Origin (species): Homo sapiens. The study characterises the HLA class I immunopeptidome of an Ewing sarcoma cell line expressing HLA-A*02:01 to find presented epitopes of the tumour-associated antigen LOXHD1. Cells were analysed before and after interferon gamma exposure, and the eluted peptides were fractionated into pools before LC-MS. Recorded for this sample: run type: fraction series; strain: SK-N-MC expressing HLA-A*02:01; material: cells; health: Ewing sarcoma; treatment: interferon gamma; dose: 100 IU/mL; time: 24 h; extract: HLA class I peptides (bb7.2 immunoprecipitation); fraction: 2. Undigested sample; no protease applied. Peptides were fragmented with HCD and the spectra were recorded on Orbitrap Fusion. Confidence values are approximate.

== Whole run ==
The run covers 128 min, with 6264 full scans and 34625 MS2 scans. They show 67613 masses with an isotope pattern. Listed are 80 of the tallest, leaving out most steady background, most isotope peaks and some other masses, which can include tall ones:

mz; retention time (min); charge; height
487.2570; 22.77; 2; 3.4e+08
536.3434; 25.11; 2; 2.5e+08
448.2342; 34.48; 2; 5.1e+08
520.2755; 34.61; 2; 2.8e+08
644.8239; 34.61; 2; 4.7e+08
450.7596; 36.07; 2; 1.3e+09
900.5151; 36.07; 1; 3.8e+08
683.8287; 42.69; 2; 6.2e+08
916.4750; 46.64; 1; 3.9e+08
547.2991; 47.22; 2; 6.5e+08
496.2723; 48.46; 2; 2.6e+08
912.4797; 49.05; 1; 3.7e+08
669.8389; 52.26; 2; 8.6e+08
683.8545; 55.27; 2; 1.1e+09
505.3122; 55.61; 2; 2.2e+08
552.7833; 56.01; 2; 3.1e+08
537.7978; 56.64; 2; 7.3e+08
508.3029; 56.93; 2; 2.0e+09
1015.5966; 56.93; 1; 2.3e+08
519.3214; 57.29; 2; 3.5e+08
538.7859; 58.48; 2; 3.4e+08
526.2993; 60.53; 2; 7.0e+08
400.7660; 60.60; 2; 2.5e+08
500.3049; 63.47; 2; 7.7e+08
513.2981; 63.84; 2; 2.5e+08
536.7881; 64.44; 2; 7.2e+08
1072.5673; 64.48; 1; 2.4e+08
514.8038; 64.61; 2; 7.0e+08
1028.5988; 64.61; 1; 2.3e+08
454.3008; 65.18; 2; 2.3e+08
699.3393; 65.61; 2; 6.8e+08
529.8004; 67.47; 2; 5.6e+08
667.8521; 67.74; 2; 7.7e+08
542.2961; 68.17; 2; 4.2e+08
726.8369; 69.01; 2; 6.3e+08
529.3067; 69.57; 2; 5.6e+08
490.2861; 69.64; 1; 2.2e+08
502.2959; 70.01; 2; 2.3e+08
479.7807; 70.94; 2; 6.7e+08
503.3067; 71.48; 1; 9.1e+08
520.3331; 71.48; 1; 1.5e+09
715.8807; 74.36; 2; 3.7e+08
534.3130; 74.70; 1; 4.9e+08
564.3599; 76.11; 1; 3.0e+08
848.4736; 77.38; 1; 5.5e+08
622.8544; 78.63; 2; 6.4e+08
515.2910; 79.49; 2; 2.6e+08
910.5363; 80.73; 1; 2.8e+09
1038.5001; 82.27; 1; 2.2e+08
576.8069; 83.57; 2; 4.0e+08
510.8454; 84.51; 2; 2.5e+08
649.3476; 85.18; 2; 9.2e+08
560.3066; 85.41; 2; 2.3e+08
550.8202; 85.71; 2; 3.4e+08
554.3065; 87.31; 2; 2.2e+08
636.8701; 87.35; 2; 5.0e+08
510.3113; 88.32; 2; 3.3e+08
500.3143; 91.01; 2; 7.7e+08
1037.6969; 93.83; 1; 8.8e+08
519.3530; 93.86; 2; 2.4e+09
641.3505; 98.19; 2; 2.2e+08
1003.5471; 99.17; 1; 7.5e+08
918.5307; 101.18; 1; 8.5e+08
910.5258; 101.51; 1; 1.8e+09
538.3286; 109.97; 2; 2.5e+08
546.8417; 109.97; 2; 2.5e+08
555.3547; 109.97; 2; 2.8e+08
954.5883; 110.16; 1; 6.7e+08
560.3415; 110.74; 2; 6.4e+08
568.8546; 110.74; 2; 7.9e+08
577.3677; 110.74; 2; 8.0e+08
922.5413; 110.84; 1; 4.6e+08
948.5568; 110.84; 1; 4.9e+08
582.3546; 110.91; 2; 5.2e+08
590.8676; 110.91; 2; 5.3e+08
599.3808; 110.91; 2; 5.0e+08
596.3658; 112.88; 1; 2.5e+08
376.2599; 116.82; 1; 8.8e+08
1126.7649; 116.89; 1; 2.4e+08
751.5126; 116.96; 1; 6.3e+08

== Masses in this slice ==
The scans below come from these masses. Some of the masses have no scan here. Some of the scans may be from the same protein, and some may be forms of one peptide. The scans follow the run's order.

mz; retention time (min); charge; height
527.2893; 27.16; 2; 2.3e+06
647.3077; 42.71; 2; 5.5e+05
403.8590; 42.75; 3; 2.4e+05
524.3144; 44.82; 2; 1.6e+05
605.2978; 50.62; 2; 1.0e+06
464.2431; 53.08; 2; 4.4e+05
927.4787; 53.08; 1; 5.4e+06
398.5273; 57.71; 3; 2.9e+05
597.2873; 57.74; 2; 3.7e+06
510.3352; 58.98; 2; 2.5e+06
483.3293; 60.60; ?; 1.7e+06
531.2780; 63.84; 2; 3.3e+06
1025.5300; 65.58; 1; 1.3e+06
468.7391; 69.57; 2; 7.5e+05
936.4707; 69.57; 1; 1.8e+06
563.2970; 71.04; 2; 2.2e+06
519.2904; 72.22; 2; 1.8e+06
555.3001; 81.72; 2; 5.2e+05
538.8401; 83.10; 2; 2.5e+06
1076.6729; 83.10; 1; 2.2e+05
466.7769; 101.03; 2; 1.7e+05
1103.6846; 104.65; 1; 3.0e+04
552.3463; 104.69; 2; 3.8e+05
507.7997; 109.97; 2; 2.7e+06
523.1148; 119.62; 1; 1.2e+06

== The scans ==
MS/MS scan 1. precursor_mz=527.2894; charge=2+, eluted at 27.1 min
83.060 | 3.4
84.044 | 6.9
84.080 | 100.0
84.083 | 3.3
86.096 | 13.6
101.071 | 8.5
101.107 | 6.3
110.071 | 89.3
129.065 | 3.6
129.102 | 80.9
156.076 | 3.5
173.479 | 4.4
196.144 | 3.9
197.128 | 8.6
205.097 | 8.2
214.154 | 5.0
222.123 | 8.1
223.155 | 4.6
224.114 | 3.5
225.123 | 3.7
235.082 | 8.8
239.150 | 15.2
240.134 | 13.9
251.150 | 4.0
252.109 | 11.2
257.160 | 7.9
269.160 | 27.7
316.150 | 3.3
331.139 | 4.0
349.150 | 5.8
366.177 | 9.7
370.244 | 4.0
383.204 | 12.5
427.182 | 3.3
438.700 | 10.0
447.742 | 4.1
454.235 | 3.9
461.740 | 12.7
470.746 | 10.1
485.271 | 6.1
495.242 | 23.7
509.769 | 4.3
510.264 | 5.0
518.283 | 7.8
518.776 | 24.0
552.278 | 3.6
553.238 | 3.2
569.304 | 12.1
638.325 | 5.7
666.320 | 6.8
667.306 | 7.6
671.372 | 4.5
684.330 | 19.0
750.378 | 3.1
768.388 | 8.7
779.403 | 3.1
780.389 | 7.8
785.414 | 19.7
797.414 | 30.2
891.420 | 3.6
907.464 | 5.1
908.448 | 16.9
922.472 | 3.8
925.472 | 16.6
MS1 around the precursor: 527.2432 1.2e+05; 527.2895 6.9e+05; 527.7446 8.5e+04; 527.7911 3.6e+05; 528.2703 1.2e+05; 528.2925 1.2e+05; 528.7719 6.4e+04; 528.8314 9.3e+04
Sequence: KQIDSVNHI [confident]
Protein: Elongator complex protein 1 (ELP1, O95163)
Peak identities: 84.080 [imm(K-NH3)], 110.071 [imm(H)], 797.414 [y7], 269.160 [y2], 518.776 [p-NH3++], 785.414 [b7], 684.330 [y6], 908.448 [y8-NH3], 925.472 [y8], 239.150 [b2-H2O], 240.134 [b2-NH3], 86.096 [imm(L/I)], 461.740 [b8++], 383.204 [y3], 569.304 [y5], 252.109 [int. NH], 366.177 [y3-NH3], 768.388 [b7-NH3], 101.071 [imm(Q)], 257.160 [b2], 780.389 [y7-NH3], 518.283 [p-H2O++], 667.306 [y6-NH3], 84.044 [imm(Q-NH3)], 666.320 [y6-H2O], 101.107 [a1], 485.271 [b4], 907.464 [y8-H2O], 671.372 [b6], 251.150 [y2-H2O], 370.244 [b3], 454.235 [y8-H2O++], 922.472 [b8], 552.278 [y5-NH3], 224.114 [int. NH-CO], 316.150 [int. IDS], 779.403 [y7-H2O]

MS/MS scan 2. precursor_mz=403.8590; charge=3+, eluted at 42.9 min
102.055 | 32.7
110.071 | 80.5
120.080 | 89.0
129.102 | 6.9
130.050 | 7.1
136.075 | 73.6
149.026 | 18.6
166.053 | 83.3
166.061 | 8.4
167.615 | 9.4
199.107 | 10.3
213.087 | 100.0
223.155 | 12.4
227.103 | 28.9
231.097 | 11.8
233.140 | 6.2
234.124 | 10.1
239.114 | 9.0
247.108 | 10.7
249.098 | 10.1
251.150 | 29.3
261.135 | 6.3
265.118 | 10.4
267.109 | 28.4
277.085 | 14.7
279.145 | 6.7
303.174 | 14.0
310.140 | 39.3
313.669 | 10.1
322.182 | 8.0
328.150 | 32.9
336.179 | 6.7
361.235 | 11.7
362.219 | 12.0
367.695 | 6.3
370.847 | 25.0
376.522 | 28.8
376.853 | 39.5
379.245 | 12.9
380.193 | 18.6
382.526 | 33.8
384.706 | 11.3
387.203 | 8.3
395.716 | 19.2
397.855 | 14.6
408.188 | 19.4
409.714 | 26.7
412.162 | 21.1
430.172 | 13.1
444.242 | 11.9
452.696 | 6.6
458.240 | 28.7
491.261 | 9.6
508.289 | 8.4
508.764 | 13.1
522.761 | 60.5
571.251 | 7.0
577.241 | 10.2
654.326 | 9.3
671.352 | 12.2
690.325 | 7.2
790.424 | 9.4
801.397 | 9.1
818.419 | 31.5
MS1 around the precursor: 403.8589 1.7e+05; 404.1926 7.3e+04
Sequence: KLHEYFPEM(+15.99) [confident]
Protein: 3-hydroxy-3-methylglutaryl-coenzyme A reductase (HMGCR, P04035)
Peak identities: 120.080 [imm(F)], 166.053 [y1], 110.071 [imm(H)], 136.075 [imm(Y)], 522.761 [b8++], 382.526 [p-CH4SO+++], 328.150 [y3-CH4SO], 102.055 [imm(E)], 818.419 [b6], 251.150 [int. LH], 227.103 [int. PE], 458.240 [b7++], 267.109 [int. HE], 409.714 [b6++], 412.162 [int. HEY-H2O], 380.193 [int. LHE], 277.085 [y2-H2O], 397.855 [p-H2O+++], 430.172 [int. HEY], 379.245 [b3], 223.155 [int. LH-CO], 671.352 [b5], 362.219 [b3-NH3], 231.097 [y2-CH4SO], 361.235 [b3-H2O], 199.107 [int. PE-CO], 577.241 [int. HEYF], 249.098 [int. HE-H2O], 491.261 [b4-NH3], 790.424 [a6], 654.326 [b5-NH3], 801.397 [b6-NH3], 239.114 [int. HE-CO], 508.289 [b4], 336.179 [b5++]

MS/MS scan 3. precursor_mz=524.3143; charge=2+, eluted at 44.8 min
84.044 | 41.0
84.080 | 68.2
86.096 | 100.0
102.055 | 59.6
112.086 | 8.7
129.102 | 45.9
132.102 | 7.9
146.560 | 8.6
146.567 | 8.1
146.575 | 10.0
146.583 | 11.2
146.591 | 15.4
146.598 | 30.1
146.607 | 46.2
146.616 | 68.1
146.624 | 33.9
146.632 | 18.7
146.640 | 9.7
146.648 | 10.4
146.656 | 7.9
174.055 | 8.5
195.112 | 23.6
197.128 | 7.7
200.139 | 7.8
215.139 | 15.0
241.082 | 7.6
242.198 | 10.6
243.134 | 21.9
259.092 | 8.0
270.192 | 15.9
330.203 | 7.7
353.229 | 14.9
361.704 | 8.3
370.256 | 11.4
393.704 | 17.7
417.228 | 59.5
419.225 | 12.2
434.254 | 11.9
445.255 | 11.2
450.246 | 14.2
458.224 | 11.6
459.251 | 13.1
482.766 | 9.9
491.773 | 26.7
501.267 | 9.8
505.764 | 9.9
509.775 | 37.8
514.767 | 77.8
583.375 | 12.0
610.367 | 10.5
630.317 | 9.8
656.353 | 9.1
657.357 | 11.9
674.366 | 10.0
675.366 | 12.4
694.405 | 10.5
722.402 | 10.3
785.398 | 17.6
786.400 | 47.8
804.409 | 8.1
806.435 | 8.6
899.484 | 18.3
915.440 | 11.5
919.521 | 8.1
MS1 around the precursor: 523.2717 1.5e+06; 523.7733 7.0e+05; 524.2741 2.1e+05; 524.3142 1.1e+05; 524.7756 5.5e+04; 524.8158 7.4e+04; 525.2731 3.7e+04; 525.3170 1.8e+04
Sequence: KVFKQSPTL [doubtful]
Protein: Zinc finger protein 138 (ZNF138, P52744), if the peptide is right
Peak identities: 86.096 [imm(L/I)], 84.080 [imm(K-NH3)], 417.228 [y4], 84.044 [imm(Q-NH3)], 899.484 [b8-NH3], 215.139 [y2-H2O], 450.246 [b8-NH3++], 656.353 [y6-NH3], 919.521 [y8], 132.102 [y1], 330.203 [y3]

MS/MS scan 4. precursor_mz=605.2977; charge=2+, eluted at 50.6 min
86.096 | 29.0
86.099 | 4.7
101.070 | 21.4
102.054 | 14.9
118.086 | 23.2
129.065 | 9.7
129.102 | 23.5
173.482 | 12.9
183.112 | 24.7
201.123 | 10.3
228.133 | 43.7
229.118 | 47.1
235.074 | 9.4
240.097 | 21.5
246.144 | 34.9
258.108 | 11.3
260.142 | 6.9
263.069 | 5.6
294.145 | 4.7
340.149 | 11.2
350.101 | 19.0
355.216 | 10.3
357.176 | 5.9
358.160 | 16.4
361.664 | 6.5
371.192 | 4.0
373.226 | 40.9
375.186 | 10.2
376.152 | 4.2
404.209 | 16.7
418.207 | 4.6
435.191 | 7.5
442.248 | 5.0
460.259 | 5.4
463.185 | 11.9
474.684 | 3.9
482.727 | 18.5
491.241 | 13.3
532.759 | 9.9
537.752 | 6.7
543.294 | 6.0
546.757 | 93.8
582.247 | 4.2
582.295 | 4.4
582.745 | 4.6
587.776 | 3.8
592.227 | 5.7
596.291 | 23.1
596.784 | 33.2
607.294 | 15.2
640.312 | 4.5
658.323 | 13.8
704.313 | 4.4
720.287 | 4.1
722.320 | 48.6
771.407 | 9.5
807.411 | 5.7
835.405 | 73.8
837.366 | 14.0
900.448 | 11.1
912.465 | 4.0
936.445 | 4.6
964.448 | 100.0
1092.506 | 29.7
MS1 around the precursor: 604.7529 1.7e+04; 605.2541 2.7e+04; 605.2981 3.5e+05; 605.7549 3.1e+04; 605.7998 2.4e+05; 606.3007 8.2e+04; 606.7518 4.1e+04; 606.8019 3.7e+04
Sequence: KMISM(+15.99)DIEQV [confident]
Protein: 3-hydroxy-3-methylglutaryl-coenzyme A reductase (HMGCR, P04035)
Peak identities: 964.448 [b8], 546.757 [b9++], 835.405 [b7], 722.320 [b6], 229.118 [y2-NH3], 228.133 [y2-H2O], 373.226 [b3], 246.144 [y2], 596.784 [p-NH3++], 1092.506 [b9], 86.096 [imm(L/I)], 183.112 [int. IS-H2O], 118.086 [y1], 596.291 [p-H2O++], 240.097 [int. EQ-H2O], 101.070 [imm(Q)], 350.101 [int. SM(+15.99)D], 482.727 [b8++], 358.160 [y3-NH3], 607.294 [b5], 102.054 [imm(E)], 837.366 [y7], 658.323 [b6-CH4SO], 463.185 [int. ISM(+15.99)D], 258.108 [int. EQ], 900.448 [b8-CH4SO], 201.123 [int. IS], 355.216 [b3-H2O], 375.186 [y3], 771.407 [b7-CH4SO], 235.074 [int. SM(+15.99)], 260.142 [b2], 537.752 [b9-H2O++], 361.664 [b6++], 543.294 [b5-CH4SO], 357.176 [y3-H2O], 807.411 [a7], 263.069 [int. M(+15.99)D], 460.259 [b4], 442.248 [b4-H2O], 418.207 [b7++], 704.313 [b6-H2O], 376.152 [int. M(+15.99)DI], 371.192 [int. IEQ]

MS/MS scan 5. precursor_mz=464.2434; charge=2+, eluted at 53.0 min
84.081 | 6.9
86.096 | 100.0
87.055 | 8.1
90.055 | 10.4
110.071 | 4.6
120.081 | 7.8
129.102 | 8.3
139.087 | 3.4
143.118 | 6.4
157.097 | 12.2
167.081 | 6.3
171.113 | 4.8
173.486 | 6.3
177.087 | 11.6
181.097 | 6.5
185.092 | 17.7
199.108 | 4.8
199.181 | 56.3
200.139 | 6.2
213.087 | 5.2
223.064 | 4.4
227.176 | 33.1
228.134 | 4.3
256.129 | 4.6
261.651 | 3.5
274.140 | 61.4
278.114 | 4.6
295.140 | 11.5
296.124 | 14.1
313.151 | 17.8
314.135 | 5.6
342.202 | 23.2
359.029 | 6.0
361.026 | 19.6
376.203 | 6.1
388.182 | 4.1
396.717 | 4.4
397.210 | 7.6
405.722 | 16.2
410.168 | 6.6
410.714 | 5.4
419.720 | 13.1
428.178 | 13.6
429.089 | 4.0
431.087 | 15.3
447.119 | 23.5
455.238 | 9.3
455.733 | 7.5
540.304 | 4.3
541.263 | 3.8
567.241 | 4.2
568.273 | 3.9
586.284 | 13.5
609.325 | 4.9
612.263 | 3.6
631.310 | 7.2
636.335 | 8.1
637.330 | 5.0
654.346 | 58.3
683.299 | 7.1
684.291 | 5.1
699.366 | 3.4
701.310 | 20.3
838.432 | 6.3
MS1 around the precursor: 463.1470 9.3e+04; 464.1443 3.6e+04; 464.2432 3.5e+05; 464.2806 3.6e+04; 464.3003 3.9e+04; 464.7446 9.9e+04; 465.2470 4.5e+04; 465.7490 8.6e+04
Sequence: LLDPTNPSA [confident]
Protein: MYND-type zinc finger-containing chromatin reader ZMYND8 (ZMYND8, Q9ULU4)
Peak identities: 86.096 [imm(L/I)], 274.140 [y3], 654.346 [b6], 199.181 [a2], 227.176 [b2], 342.202 [b3], 701.310 [y7], 313.151 [int. PTN], 185.092 [int. PS], 296.124 [int. DPT-H2O], 428.178 [int. DPTN], 586.284 [y6], 157.097 [int. PS-CO], 177.087 [y2], 295.140 [int. PTN-H2O], 90.055 [y1], 455.238 [p-H2O++], 636.335 [b6-H2O], 87.055 [imm(N)], 455.733 [p-NH3++], 683.299 [y7-H2O], 181.097 [int. PT-H2O], 167.081 [int. PS-H2O], 838.432 [b8], 314.135 [int. DPT], 213.087 [int. DP], 684.291 [y7-NH3], 171.113 [int. PT-CO], 199.108 [int. PT], 256.129 [y3-H2O], 540.304 [b5], 388.182 [y4], 568.273 [y6-H2O]

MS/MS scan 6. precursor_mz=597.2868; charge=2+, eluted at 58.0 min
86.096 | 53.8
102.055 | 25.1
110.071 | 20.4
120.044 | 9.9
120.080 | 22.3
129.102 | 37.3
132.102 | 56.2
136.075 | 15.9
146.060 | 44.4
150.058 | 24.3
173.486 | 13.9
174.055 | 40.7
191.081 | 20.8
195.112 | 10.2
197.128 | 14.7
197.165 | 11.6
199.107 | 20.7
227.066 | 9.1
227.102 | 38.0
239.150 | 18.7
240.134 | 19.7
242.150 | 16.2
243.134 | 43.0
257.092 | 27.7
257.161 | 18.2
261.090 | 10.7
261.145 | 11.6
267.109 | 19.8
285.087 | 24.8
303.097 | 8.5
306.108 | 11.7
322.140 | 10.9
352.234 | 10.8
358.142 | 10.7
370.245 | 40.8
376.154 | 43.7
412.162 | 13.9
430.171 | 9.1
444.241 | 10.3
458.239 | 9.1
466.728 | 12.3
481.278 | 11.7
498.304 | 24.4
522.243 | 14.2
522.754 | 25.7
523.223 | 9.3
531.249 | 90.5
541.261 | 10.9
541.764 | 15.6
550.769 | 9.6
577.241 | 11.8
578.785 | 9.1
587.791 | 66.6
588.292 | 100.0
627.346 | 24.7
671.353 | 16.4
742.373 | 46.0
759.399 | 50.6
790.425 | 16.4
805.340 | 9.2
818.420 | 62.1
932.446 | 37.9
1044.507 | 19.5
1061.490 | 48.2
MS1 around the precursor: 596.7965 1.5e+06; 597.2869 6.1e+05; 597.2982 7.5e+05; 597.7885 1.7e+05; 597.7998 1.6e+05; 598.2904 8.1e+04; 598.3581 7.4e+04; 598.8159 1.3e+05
Against scan 2, the neutral mass is about 16.00 Da lighter. Shared peaks include that scan's b5, b6, b7++ and b8++. Shifted by that mass: scan 2's y1 to 150.058.
Sequence: KLHEYFPEM [confident]
Protein: 3-hydroxy-3-methylglutaryl-coenzyme A reductase (HMGCR, P04035)
Peak identities: 818.420 [b6], 86.096 [imm(L/I)], 376.154 [y3], 522.754 [b8++], 102.055 [imm(E)], 150.058 [y1], 120.080 [imm(F)], 110.071 [imm(H)], 1044.507 [b8], 790.425 [a6], 671.353 [b5], 136.075 [imm(Y)], 412.162 [int. HEY-H2O], 577.241 [int. HEYF], 261.090 [y2-H2O], 358.142 [y3-H2O], 523.223 [y4], 430.171 [int. HEY], 458.239 [b7++]

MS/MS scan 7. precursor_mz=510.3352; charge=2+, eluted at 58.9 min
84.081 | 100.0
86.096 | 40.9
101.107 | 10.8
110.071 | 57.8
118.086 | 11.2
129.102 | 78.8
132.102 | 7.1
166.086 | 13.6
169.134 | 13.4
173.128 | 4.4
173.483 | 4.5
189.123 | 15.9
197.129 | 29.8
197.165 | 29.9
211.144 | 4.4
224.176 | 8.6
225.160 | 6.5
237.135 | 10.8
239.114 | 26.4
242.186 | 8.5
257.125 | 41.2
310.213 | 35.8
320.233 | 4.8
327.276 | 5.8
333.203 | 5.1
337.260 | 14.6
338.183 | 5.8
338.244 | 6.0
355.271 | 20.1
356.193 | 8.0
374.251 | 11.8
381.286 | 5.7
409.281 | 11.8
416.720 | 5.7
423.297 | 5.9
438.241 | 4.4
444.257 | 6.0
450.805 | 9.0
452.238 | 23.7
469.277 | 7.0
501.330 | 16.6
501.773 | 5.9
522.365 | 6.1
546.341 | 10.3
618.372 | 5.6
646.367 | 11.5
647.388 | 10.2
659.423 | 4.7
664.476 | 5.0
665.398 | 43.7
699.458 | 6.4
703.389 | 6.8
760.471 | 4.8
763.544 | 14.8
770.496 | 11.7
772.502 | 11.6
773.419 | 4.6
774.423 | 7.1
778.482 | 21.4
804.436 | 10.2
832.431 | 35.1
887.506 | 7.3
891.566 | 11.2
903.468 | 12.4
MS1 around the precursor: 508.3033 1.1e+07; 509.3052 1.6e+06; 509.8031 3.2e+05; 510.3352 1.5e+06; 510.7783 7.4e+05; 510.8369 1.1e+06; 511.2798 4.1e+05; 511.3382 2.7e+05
Sequence: KLLPVLVHT [confident]
Protein: Metaxin-1 (MTX1, Q13505)
Peak identities: 84.081 [imm(K-NH3)], 110.071 [imm(H)], 665.398 [y6], 257.125 [y2], 86.096 [imm(L/I)], 310.213 [int. LPV], 197.129 [int. PV], 239.114 [y2-H2O], 778.482 [y7], 355.271 [b3], 501.330 [p-H2O++], 763.544 [b7], 337.260 [b3-H2O], 169.134 [int. PV-CO], 409.281 [int. PVLV], 891.566 [y8], 237.135 [int. VH], 101.107 [a1], 546.341 [int. PVLVH], 647.388 [y6-H2O], 450.805 [b8++], 224.176 [b2-H2O], 242.186 [b2], 356.193 [y3], 469.277 [y4], 225.160 [b2-NH3], 338.244 [b3-NH3], 423.297 [int. LLPV], 338.183 [y3-H2O], 327.276 [a3], 333.203 [y6++], 664.476 [b6], 760.471 [y7-H2O], 211.144 [int. LP]

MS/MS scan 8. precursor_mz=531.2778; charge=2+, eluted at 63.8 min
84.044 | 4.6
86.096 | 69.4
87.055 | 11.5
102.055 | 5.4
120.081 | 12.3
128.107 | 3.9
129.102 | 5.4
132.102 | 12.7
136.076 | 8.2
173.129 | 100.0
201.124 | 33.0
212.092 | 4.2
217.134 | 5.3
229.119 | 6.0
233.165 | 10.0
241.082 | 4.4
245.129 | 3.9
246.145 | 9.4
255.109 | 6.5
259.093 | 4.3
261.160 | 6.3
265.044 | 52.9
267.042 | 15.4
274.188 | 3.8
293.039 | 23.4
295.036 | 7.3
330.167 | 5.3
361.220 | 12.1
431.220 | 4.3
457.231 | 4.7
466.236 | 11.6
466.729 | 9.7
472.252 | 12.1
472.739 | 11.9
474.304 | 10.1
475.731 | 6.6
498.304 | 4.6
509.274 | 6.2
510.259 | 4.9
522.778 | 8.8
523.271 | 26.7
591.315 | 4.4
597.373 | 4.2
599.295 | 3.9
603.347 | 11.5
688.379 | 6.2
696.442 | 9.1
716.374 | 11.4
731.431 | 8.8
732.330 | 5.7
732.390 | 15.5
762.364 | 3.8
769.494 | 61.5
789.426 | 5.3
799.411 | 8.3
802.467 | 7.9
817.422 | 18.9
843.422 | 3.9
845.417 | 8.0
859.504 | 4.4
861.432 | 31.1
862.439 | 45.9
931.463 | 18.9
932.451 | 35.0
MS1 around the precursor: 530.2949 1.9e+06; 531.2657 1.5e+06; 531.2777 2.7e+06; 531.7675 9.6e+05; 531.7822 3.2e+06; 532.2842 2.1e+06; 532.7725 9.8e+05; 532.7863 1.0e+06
Sequence: SLEEELSRV [confident]
Protein: Leucine-rich repeat-containing protein 45 (LRRC45, Q96CN5)
Peak identities: 173.129 [a2], 86.096 [imm(L/I)], 201.124 [b2], 861.432 [y7], 732.390 [y6], 361.220 [y3], 472.739 [b8++], 603.347 [y5], 474.304 [y4], 102.055 [imm(E)], 330.167 [b3], 84.044 [imm(E-H2O)], 431.220 [y7++], 843.422 [y7-H2O], 274.188 [y2]
Probably mixed in: SLDRPFTNL (2+, m/z 531.78): 132.102 [y1], 246.145 [y2], 472.252 [b4], 591.315 [y5], 716.374 [b6], 817.422 [b7], 862.439 [y7], 931.463 [b8]

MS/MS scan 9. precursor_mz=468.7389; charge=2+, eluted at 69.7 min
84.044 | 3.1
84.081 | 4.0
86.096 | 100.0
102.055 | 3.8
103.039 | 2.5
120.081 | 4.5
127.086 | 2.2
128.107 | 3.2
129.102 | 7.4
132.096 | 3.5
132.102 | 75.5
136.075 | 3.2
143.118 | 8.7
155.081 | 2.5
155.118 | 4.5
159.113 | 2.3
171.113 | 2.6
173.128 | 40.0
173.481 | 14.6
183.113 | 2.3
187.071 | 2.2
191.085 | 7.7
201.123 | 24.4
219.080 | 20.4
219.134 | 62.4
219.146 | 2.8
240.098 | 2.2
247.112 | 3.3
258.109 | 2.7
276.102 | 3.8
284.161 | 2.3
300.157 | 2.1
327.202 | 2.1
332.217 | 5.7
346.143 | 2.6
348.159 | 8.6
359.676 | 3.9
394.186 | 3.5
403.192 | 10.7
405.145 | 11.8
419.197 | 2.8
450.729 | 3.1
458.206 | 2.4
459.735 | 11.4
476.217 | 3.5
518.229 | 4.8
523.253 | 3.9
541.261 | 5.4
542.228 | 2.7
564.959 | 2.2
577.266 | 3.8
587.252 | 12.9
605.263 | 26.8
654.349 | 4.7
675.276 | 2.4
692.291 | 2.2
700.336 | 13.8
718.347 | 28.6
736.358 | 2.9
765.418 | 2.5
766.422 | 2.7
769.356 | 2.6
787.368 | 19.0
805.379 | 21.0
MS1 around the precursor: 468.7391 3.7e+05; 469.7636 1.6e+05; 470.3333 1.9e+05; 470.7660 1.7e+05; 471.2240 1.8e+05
Sequence: TVM(+15.99)AGELSL [confident]
Protein: 3-hydroxy-3-methylglutaryl-coenzyme A reductase (HMGCR, P04035)
Peak identities: 86.096 [imm(L/I)], 132.102 [y1], 219.134 [y2], 173.128 [a2], 718.347 [b7], 605.263 [b6], 201.123 [b2], 805.379 [b8], 219.080 [int. M(+15.99)A], 787.368 [b8-H2O], 700.336 [b7-H2O], 587.252 [b6-H2O], 405.145 [int. M(+15.99)AGE], 459.735 [p-H2O++], 348.159 [b3], 191.085 [int. M(+15.99)A-CO], 332.217 [y3], 541.261 [b6-CH4SO], 654.349 [b7-CH4SO], 577.266 [a6], 276.102 [int. M(+15.99)AG], 102.055 [imm(E)], 476.217 [b5], 247.112 [int. VM(+15.99)], 84.044 [imm(E-H2O)], 736.358 [y7], 419.197 [b4], 258.109 [int. AGE], 458.206 [b5-H2O], 284.161 [b3-CH4SO], 183.113 [b2-H2O], 187.071 [int. GE], 240.098 [int. AGE-H2O], 300.157 [int. GEL]

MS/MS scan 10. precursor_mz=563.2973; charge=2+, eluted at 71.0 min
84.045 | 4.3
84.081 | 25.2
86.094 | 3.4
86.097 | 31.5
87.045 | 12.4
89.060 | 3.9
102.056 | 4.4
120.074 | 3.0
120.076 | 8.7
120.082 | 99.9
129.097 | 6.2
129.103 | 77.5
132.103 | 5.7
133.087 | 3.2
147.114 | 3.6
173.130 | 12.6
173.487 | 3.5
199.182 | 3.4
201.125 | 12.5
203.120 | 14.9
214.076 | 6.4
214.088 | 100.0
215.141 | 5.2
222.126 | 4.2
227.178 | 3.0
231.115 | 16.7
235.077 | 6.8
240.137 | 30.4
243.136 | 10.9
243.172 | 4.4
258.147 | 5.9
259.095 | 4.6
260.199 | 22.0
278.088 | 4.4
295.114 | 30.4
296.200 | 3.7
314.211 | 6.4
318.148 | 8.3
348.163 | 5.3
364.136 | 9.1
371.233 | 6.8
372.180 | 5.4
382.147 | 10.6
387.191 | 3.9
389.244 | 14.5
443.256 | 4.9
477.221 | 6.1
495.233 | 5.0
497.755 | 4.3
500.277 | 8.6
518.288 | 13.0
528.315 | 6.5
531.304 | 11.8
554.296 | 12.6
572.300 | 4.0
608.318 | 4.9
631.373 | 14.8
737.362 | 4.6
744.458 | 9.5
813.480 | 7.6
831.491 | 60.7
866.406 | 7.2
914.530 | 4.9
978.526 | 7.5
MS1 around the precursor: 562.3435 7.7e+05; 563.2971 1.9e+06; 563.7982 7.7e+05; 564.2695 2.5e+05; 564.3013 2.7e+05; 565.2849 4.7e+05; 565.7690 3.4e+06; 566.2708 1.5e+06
Sequence: FM(+15.99)SLLEEKL [confident]
Protein: Metaxin-1 (MTX1, Q13505)
Peak identities: 120.082 [imm(F)], 831.491 [y7], 86.097 [imm(L/I)], 240.137 [int. EK-H2O], 295.114 [b2], 84.081 [imm(K-NH3)], 260.199 [y2], 231.115 [b2-CH4SO], 631.373 [y5], 389.244 [y3], 518.288 [y4], 173.130 [int. SL-CO], 554.296 [p-H2O++], 201.125 [int. SL], 531.304 [p-CH4SO++], 243.136 [int. LE], 382.147 [b3], 744.458 [y6], 364.136 [b3-H2O], 500.277 [y4-H2O], 318.148 [b3-CH4SO], 813.480 [y7-H2O], 978.526 [y8], 866.406 [b7], 371.233 [y3-H2O], 235.077 [int. M(+15.99)S], 314.211 [int. SLL], 477.221 [b4-H2O], 258.147 [int. EK], 132.103 [y1], 372.180 [int. LEE], 348.163 [int. M(+15.99)SL], 215.141 [int. LE-CO], 495.233 [b4], 914.530 [y8-CH4SO], 608.318 [b5], 443.256 [int. SLLE], 259.095 [int. EE], 737.362 [b6], 243.172 [y2-NH3], 102.056 [imm(E)], 84.045 [imm(E-H2O)], 497.755 [b8++], 387.191 [int. EEK], 296.200 [int. SLL-H2O], 199.182 [int. LL-CO], 227.178 [int. LL]

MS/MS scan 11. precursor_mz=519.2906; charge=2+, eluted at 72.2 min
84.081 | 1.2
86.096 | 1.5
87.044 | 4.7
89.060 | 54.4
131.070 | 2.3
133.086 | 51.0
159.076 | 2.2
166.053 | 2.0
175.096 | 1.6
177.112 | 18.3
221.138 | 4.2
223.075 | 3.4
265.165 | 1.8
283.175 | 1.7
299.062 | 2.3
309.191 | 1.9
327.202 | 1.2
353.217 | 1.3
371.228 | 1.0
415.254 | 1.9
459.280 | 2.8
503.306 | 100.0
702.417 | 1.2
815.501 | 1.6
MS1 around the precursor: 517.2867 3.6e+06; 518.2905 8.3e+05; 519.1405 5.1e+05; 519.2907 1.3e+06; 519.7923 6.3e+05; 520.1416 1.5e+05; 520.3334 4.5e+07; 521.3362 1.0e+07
Sequence: KLAEFIIGM(+15.99) [leaning]
Protein: T-complex protein 11-like protein 1 (TCP11L1, Q9NUJ3), if the peptide is right
Peak identities: 223.075 [y2], 159.076 [y2-CH4SO], 166.053 [y1], 815.501 [b7], 86.096 [imm(L/I)], 702.417 [b6], 84.081 [imm(K-NH3)]

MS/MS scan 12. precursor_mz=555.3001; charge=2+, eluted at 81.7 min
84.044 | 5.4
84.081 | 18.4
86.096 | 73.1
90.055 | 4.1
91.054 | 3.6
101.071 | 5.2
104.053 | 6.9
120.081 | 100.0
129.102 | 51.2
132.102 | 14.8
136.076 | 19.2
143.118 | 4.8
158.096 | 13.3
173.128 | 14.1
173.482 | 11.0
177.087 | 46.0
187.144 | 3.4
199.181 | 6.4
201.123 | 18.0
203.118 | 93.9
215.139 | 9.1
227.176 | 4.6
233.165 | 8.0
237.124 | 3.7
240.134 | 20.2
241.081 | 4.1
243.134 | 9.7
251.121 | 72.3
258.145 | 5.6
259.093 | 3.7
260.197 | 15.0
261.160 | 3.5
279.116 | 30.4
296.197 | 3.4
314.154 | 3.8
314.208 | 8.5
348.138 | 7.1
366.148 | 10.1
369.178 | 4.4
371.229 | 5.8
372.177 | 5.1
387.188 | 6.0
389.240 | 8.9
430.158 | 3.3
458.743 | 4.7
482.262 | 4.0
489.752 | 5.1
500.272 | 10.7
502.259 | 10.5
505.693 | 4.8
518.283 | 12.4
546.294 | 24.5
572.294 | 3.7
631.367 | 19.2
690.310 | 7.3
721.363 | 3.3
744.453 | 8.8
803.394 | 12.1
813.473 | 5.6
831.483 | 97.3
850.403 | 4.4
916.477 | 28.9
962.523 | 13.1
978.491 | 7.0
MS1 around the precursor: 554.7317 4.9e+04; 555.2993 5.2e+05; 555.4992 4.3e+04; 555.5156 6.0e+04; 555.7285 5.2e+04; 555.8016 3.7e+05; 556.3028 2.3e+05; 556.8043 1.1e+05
Relative to scan 10, this peptide measures about 15.99 Da lighter. Recurring here: that scan's y1, y2, y3, y4, y5, y6 and y7. Moved by the same mass, divided by the ion's charge: that scan's b2 to 279.116, b3 to 366.148, b6 to 721.363, b7 to 850.403, b8++ to 489.752.
Sequence: FMSLLEEKL [confident]
Protein: Metaxin-1 (MTX1, Q13505)
Peak identities: 120.081 [imm(F)], 831.483 [y7], 86.096 [imm(L/I)], 251.121 [a2], 279.116 [b2], 546.294 [p-H2O++], 240.134 [int. EK-H2O], 631.367 [y5], 84.081 [imm(K-NH3)], 201.123 [int. SL], 260.197 [y2], 132.102 [y1], 173.128 [int. SL-CO], 962.523 [y8], 518.283 [y4], 500.272 [y4-H2O], 366.148 [b3], 243.134 [int. LE], 215.139 [int. LE-CO], 389.240 [y3], 744.453 [y6], 314.208 [int. SLL], 348.138 [b3-H2O], 978.491 [b8], 104.053 [imm(M)], 199.181 [int. LL-CO], 387.188 [int. EEK], 371.229 [y3-H2O], 813.473 [y7-H2O], 258.145 [int. EK], 84.044 [imm(E-H2O)], 489.752 [b8++], 372.177 [int. LEE], 227.176 [int. LL], 850.403 [b7], 369.178 [int. EEK-H2O], 241.081 [int. EE-H2O], 259.093 [int. EE], 296.197 [int. SLL-H2O], 721.363 [b6]

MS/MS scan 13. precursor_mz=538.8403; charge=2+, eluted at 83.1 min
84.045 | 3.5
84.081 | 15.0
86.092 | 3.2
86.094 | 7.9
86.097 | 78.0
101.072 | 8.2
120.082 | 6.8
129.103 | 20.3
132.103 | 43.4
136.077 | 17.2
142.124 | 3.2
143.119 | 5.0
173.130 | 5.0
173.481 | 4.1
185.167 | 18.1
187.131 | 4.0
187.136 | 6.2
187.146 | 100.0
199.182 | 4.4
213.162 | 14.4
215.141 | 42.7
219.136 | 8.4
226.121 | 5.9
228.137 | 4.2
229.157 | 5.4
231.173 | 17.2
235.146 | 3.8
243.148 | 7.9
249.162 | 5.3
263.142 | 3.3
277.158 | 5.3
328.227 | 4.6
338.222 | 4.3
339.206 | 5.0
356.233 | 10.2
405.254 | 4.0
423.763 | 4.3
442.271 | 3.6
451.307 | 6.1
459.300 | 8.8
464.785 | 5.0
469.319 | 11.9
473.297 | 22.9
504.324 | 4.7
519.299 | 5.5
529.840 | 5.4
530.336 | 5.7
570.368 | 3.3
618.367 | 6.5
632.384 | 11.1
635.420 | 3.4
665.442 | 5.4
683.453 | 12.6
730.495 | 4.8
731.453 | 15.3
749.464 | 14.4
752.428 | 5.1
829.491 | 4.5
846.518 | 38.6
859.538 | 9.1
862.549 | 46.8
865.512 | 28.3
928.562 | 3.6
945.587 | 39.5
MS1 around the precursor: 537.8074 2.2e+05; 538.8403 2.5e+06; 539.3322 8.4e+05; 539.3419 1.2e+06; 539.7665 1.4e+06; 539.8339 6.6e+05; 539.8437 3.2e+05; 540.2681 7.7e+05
Sequence: TLLNKLYVI [confident]
Protein: Kelch-like protein 22 (KLHL22, Q53GT1)
Peak identities: 187.146 [a2], 86.097 [imm(L/I)], 862.549 [y7], 132.103 [y1], 215.141 [b2], 945.587 [b8], 846.518 [b7], 473.297 [b8++], 136.077 [imm(Y)], 231.173 [y2], 84.081 [imm(K-NH3)], 749.464 [y6], 683.453 [b6], 469.319 [int. LLNK], 356.233 [int. LNK], 243.148 [int. NK], 530.336 [p-NH3++], 519.299 [int. NKLY], 665.442 [b6-H2O], 529.840 [p-H2O++], 249.162 [int. LY-CO], 277.158 [int. LY], 464.785 [b8-NH3++], 504.324 [int. KLYV], 328.227 [b3], 829.491 [b7-NH3], 423.763 [b7++], 228.137 [int. LN], 405.254 [int. KLY], 235.146 [int. YV-CO], 928.562 [b8-NH3], 442.271 [b4], 635.420 [y5], 263.142 [int. YV], 570.368 [b5]
Probably mixed in: VIIKYLESL (2+, m/z 539.33): 213.162 [b2], 219.136 [y2], 730.495 [b6], 752.428 [y6], 859.538 [b7], 865.512 [y7]

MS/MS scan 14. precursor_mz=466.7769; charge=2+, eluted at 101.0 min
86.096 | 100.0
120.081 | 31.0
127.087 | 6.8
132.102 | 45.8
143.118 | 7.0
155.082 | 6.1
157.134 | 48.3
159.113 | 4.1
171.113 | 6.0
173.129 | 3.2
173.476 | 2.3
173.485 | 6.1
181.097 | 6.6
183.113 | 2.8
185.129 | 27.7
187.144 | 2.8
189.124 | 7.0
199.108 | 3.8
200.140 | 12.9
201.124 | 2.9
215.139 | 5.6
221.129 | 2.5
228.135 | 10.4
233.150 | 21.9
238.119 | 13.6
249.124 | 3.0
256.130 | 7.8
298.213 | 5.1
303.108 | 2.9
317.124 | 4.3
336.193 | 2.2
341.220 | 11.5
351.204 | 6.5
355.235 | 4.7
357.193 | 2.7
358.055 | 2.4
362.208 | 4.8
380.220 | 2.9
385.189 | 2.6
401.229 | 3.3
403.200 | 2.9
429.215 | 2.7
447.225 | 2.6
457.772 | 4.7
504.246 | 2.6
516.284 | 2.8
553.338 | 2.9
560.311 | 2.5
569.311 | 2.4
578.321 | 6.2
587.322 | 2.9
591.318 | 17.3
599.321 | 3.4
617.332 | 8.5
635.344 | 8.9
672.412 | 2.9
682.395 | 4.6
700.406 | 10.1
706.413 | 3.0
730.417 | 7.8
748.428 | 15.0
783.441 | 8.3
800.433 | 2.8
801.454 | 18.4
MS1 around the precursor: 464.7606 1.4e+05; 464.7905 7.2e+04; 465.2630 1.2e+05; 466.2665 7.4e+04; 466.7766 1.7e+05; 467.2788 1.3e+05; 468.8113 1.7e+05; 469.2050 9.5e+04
Sequence: AILGPTFTL [confident]
Protein: 3-hydroxy-3-methylglutaryl-coenzyme A reductase (HMGCR, P04035)
Peak identities: 86.096 [imm(L/I)], 157.134 [a2], 132.102 [y1], 120.081 [imm(F)], 185.129 [b2], 233.150 [y2], 801.454 [b8], 748.428 [y7], 238.119 [int. GPT-H2O], 700.406 [b7], 635.344 [y6], 617.332 [y6-H2O], 783.441 [b8-H2O], 730.417 [y7-H2O], 256.130 [int. GPT], 143.118 [int. LG-CO], 127.087 [int. GP-CO], 181.097 [int. PT-H2O], 578.321 [y5], 155.082 [int. GP], 171.113 [int. LG], 215.139 [y2-H2O], 298.213 [b3], 362.208 [y3-H2O], 355.235 [b4], 457.772 [p-H2O++], 682.395 [b7-H2O], 199.108 [int. PT], 249.124 [int. TF], 553.338 [b6], 672.412 [a7], 403.200 [int. GPTF], 380.220 [y3], 447.225 [int. PTFT], 221.129 [int. TF-CO], 560.311 [y5-H2O]

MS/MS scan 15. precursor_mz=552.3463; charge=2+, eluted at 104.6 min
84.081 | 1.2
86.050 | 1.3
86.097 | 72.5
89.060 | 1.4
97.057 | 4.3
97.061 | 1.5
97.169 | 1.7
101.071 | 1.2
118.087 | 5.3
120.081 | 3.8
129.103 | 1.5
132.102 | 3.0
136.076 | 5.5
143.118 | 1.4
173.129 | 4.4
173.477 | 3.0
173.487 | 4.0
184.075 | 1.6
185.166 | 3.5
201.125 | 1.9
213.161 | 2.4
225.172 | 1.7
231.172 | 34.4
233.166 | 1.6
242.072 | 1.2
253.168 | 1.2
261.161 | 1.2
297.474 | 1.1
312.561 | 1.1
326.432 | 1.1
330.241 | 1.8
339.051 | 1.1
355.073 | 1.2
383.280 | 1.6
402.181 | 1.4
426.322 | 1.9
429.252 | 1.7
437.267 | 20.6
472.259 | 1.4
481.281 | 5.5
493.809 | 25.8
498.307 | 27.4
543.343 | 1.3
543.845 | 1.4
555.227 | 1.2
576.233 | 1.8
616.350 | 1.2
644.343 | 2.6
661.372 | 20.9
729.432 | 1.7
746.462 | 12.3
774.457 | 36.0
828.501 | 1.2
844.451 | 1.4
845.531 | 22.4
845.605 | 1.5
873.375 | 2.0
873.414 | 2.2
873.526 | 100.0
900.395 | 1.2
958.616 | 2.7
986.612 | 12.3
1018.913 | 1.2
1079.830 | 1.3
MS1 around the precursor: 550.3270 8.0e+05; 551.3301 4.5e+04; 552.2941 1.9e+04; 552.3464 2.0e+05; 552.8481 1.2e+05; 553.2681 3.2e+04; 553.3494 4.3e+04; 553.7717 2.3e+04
Sequence: RLLDYLVIV [fairly confident]
Protein: MAP kinase-activating death domain protein (MADD, Q8WXG6)
Peak identities: 873.526 [b7], 86.097 [imm(L/I)], 774.457 [b6], 231.172 [y2], 498.307 [b4], 493.809 [b8++], 845.531 [a7], 661.372 [b5], 437.267 [b7++], 746.462 [a6], 986.612 [b8], 481.281 [b4-NH3], 136.076 [imm(Y)], 118.087 [y1], 958.616 [a8], 644.343 [b5-NH3], 213.161 [y2-H2O], 330.241 [y3], 383.280 [b3], 543.845 [p-H2O++ isotope], 543.343 [p-H2O++], 253.168 [b2-NH3]

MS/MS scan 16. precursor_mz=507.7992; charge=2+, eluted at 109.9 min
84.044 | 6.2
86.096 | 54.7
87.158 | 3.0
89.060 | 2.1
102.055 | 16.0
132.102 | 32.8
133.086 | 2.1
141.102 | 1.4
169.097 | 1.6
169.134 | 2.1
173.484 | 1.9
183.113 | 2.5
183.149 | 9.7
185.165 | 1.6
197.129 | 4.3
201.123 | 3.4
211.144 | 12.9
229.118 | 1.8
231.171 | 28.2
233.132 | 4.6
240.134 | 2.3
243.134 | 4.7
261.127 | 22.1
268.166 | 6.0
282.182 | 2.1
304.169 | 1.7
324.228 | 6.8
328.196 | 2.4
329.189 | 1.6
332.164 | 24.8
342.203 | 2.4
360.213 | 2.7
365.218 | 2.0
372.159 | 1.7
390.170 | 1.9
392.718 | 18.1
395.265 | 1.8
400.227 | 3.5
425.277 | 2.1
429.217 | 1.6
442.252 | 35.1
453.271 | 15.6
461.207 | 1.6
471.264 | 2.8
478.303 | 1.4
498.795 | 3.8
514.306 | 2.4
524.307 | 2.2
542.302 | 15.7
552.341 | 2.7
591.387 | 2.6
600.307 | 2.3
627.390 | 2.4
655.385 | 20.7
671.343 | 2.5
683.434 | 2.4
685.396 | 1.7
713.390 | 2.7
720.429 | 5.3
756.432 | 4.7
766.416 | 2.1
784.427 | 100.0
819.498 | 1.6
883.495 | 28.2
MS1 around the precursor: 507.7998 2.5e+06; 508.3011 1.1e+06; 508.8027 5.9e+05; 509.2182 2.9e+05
Sequence: M(+15.99)LAPLLEVI [confident]
Protein: Bifunctional 3'-5' exonuclease/ATP-dependent helicase WRN (WRN, Q14191)
Peak identities: 784.427 [b7], 86.096 [imm(L/I)], 132.102 [y1], 883.495 [b8], 231.171 [y2], 332.164 [b3], 261.127 [b2], 655.385 [b6], 102.055 [imm(E)], 542.302 [b5], 453.271 [int. PLLE], 211.144 [int. PL], 183.149 [int. PL-CO], 324.228 [int. PLL], 84.044 [imm(E-H2O)], 268.166 [b3-CH4SO], 720.429 [b7-CH4SO], 756.432 [a7], 243.134 [int. LE], 233.132 [a2], 197.129 [b2-CH4SO], 498.795 [p-H2O++], 201.123 [int. EV-CO], 360.213 [y3], 552.341 [int. PLLEV], 591.387 [b6-CH4SO], 514.306 [a5], 342.203 [y3-H2O], 627.390 [a6], 683.434 [y6], 766.416 [b7-H2O], 282.182 [int. LAP], 365.218 [b4-CH4SO], 229.118 [int. EV], 395.265 [int. LAPL], 304.169 [a3], 429.217 [b4], 169.097 [int. AP], 819.498 [b8-CH4SO], 141.102 [int. AP-CO], 478.303 [b5-CH4SO]

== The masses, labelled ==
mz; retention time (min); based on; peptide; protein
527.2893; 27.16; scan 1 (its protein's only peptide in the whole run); KQIDSVNHI; ELP1 (rests on one peptide)
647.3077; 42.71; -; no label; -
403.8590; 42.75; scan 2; KLHEYFPEM(+15.99); HMGCR
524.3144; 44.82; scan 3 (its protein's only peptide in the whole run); KVFKQSPTL (only a guess); ZNF138, if the peptide is right (rests on one peptide)
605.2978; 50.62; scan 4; KMISM(+15.99)DIEQV; HMGCR
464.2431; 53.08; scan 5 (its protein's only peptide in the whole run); LLDPTNPSA; ZMYND8 (rests on one peptide)
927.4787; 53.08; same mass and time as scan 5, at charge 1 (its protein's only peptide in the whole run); LLDPTNPSA; ZMYND8 (rests on one peptide)
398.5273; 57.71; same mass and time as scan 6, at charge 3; KLHEYFPEM; HMGCR
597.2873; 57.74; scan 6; KLHEYFPEM; HMGCR
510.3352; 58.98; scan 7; KLLPVLVHT; MTX1
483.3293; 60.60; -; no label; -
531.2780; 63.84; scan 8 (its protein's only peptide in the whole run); SLEEELSRV; LRRC45 (rests on one peptide)
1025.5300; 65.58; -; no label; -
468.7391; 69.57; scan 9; TVM(+15.99)AGELSL; HMGCR
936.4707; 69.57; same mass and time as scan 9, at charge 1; TVM(+15.99)AGELSL; HMGCR
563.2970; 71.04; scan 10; FM(+15.99)SLLEEKL; MTX1
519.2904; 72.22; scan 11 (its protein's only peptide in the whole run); KLAEFIIGM(+15.99) (uncertain); TCP11L1, if the peptide is right (rests on one peptide)
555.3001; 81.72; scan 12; FMSLLEEKL; MTX1
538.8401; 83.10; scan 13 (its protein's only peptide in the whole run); TLLNKLYVI; KLHL22 (rests on one peptide)
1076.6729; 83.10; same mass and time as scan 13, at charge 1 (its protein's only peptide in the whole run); TLLNKLYVI; KLHL22 (rests on one peptide)
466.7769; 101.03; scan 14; AILGPTFTL; HMGCR
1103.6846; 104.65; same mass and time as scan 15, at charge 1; RLLDYLVIV; MADD
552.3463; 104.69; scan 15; RLLDYLVIV; MADD
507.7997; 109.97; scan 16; M(+15.99)LAPLLEVI; WRN
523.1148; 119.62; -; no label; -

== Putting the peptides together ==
- Scans 2, 4, 6, 9 and 14: 4 peptides of 3-hydroxy-3-methylglutaryl-coenzyme A reductase (HMGCR, P04035). These scans cover residues 162-170, 314-323, 670-678 and 845-853 of its 888 residues.
- Scans 7, 10 and 12: 2 peptides of Metaxin-1 (MTX1, Q13505). These scans cover residues 245-260 of its 466 residues.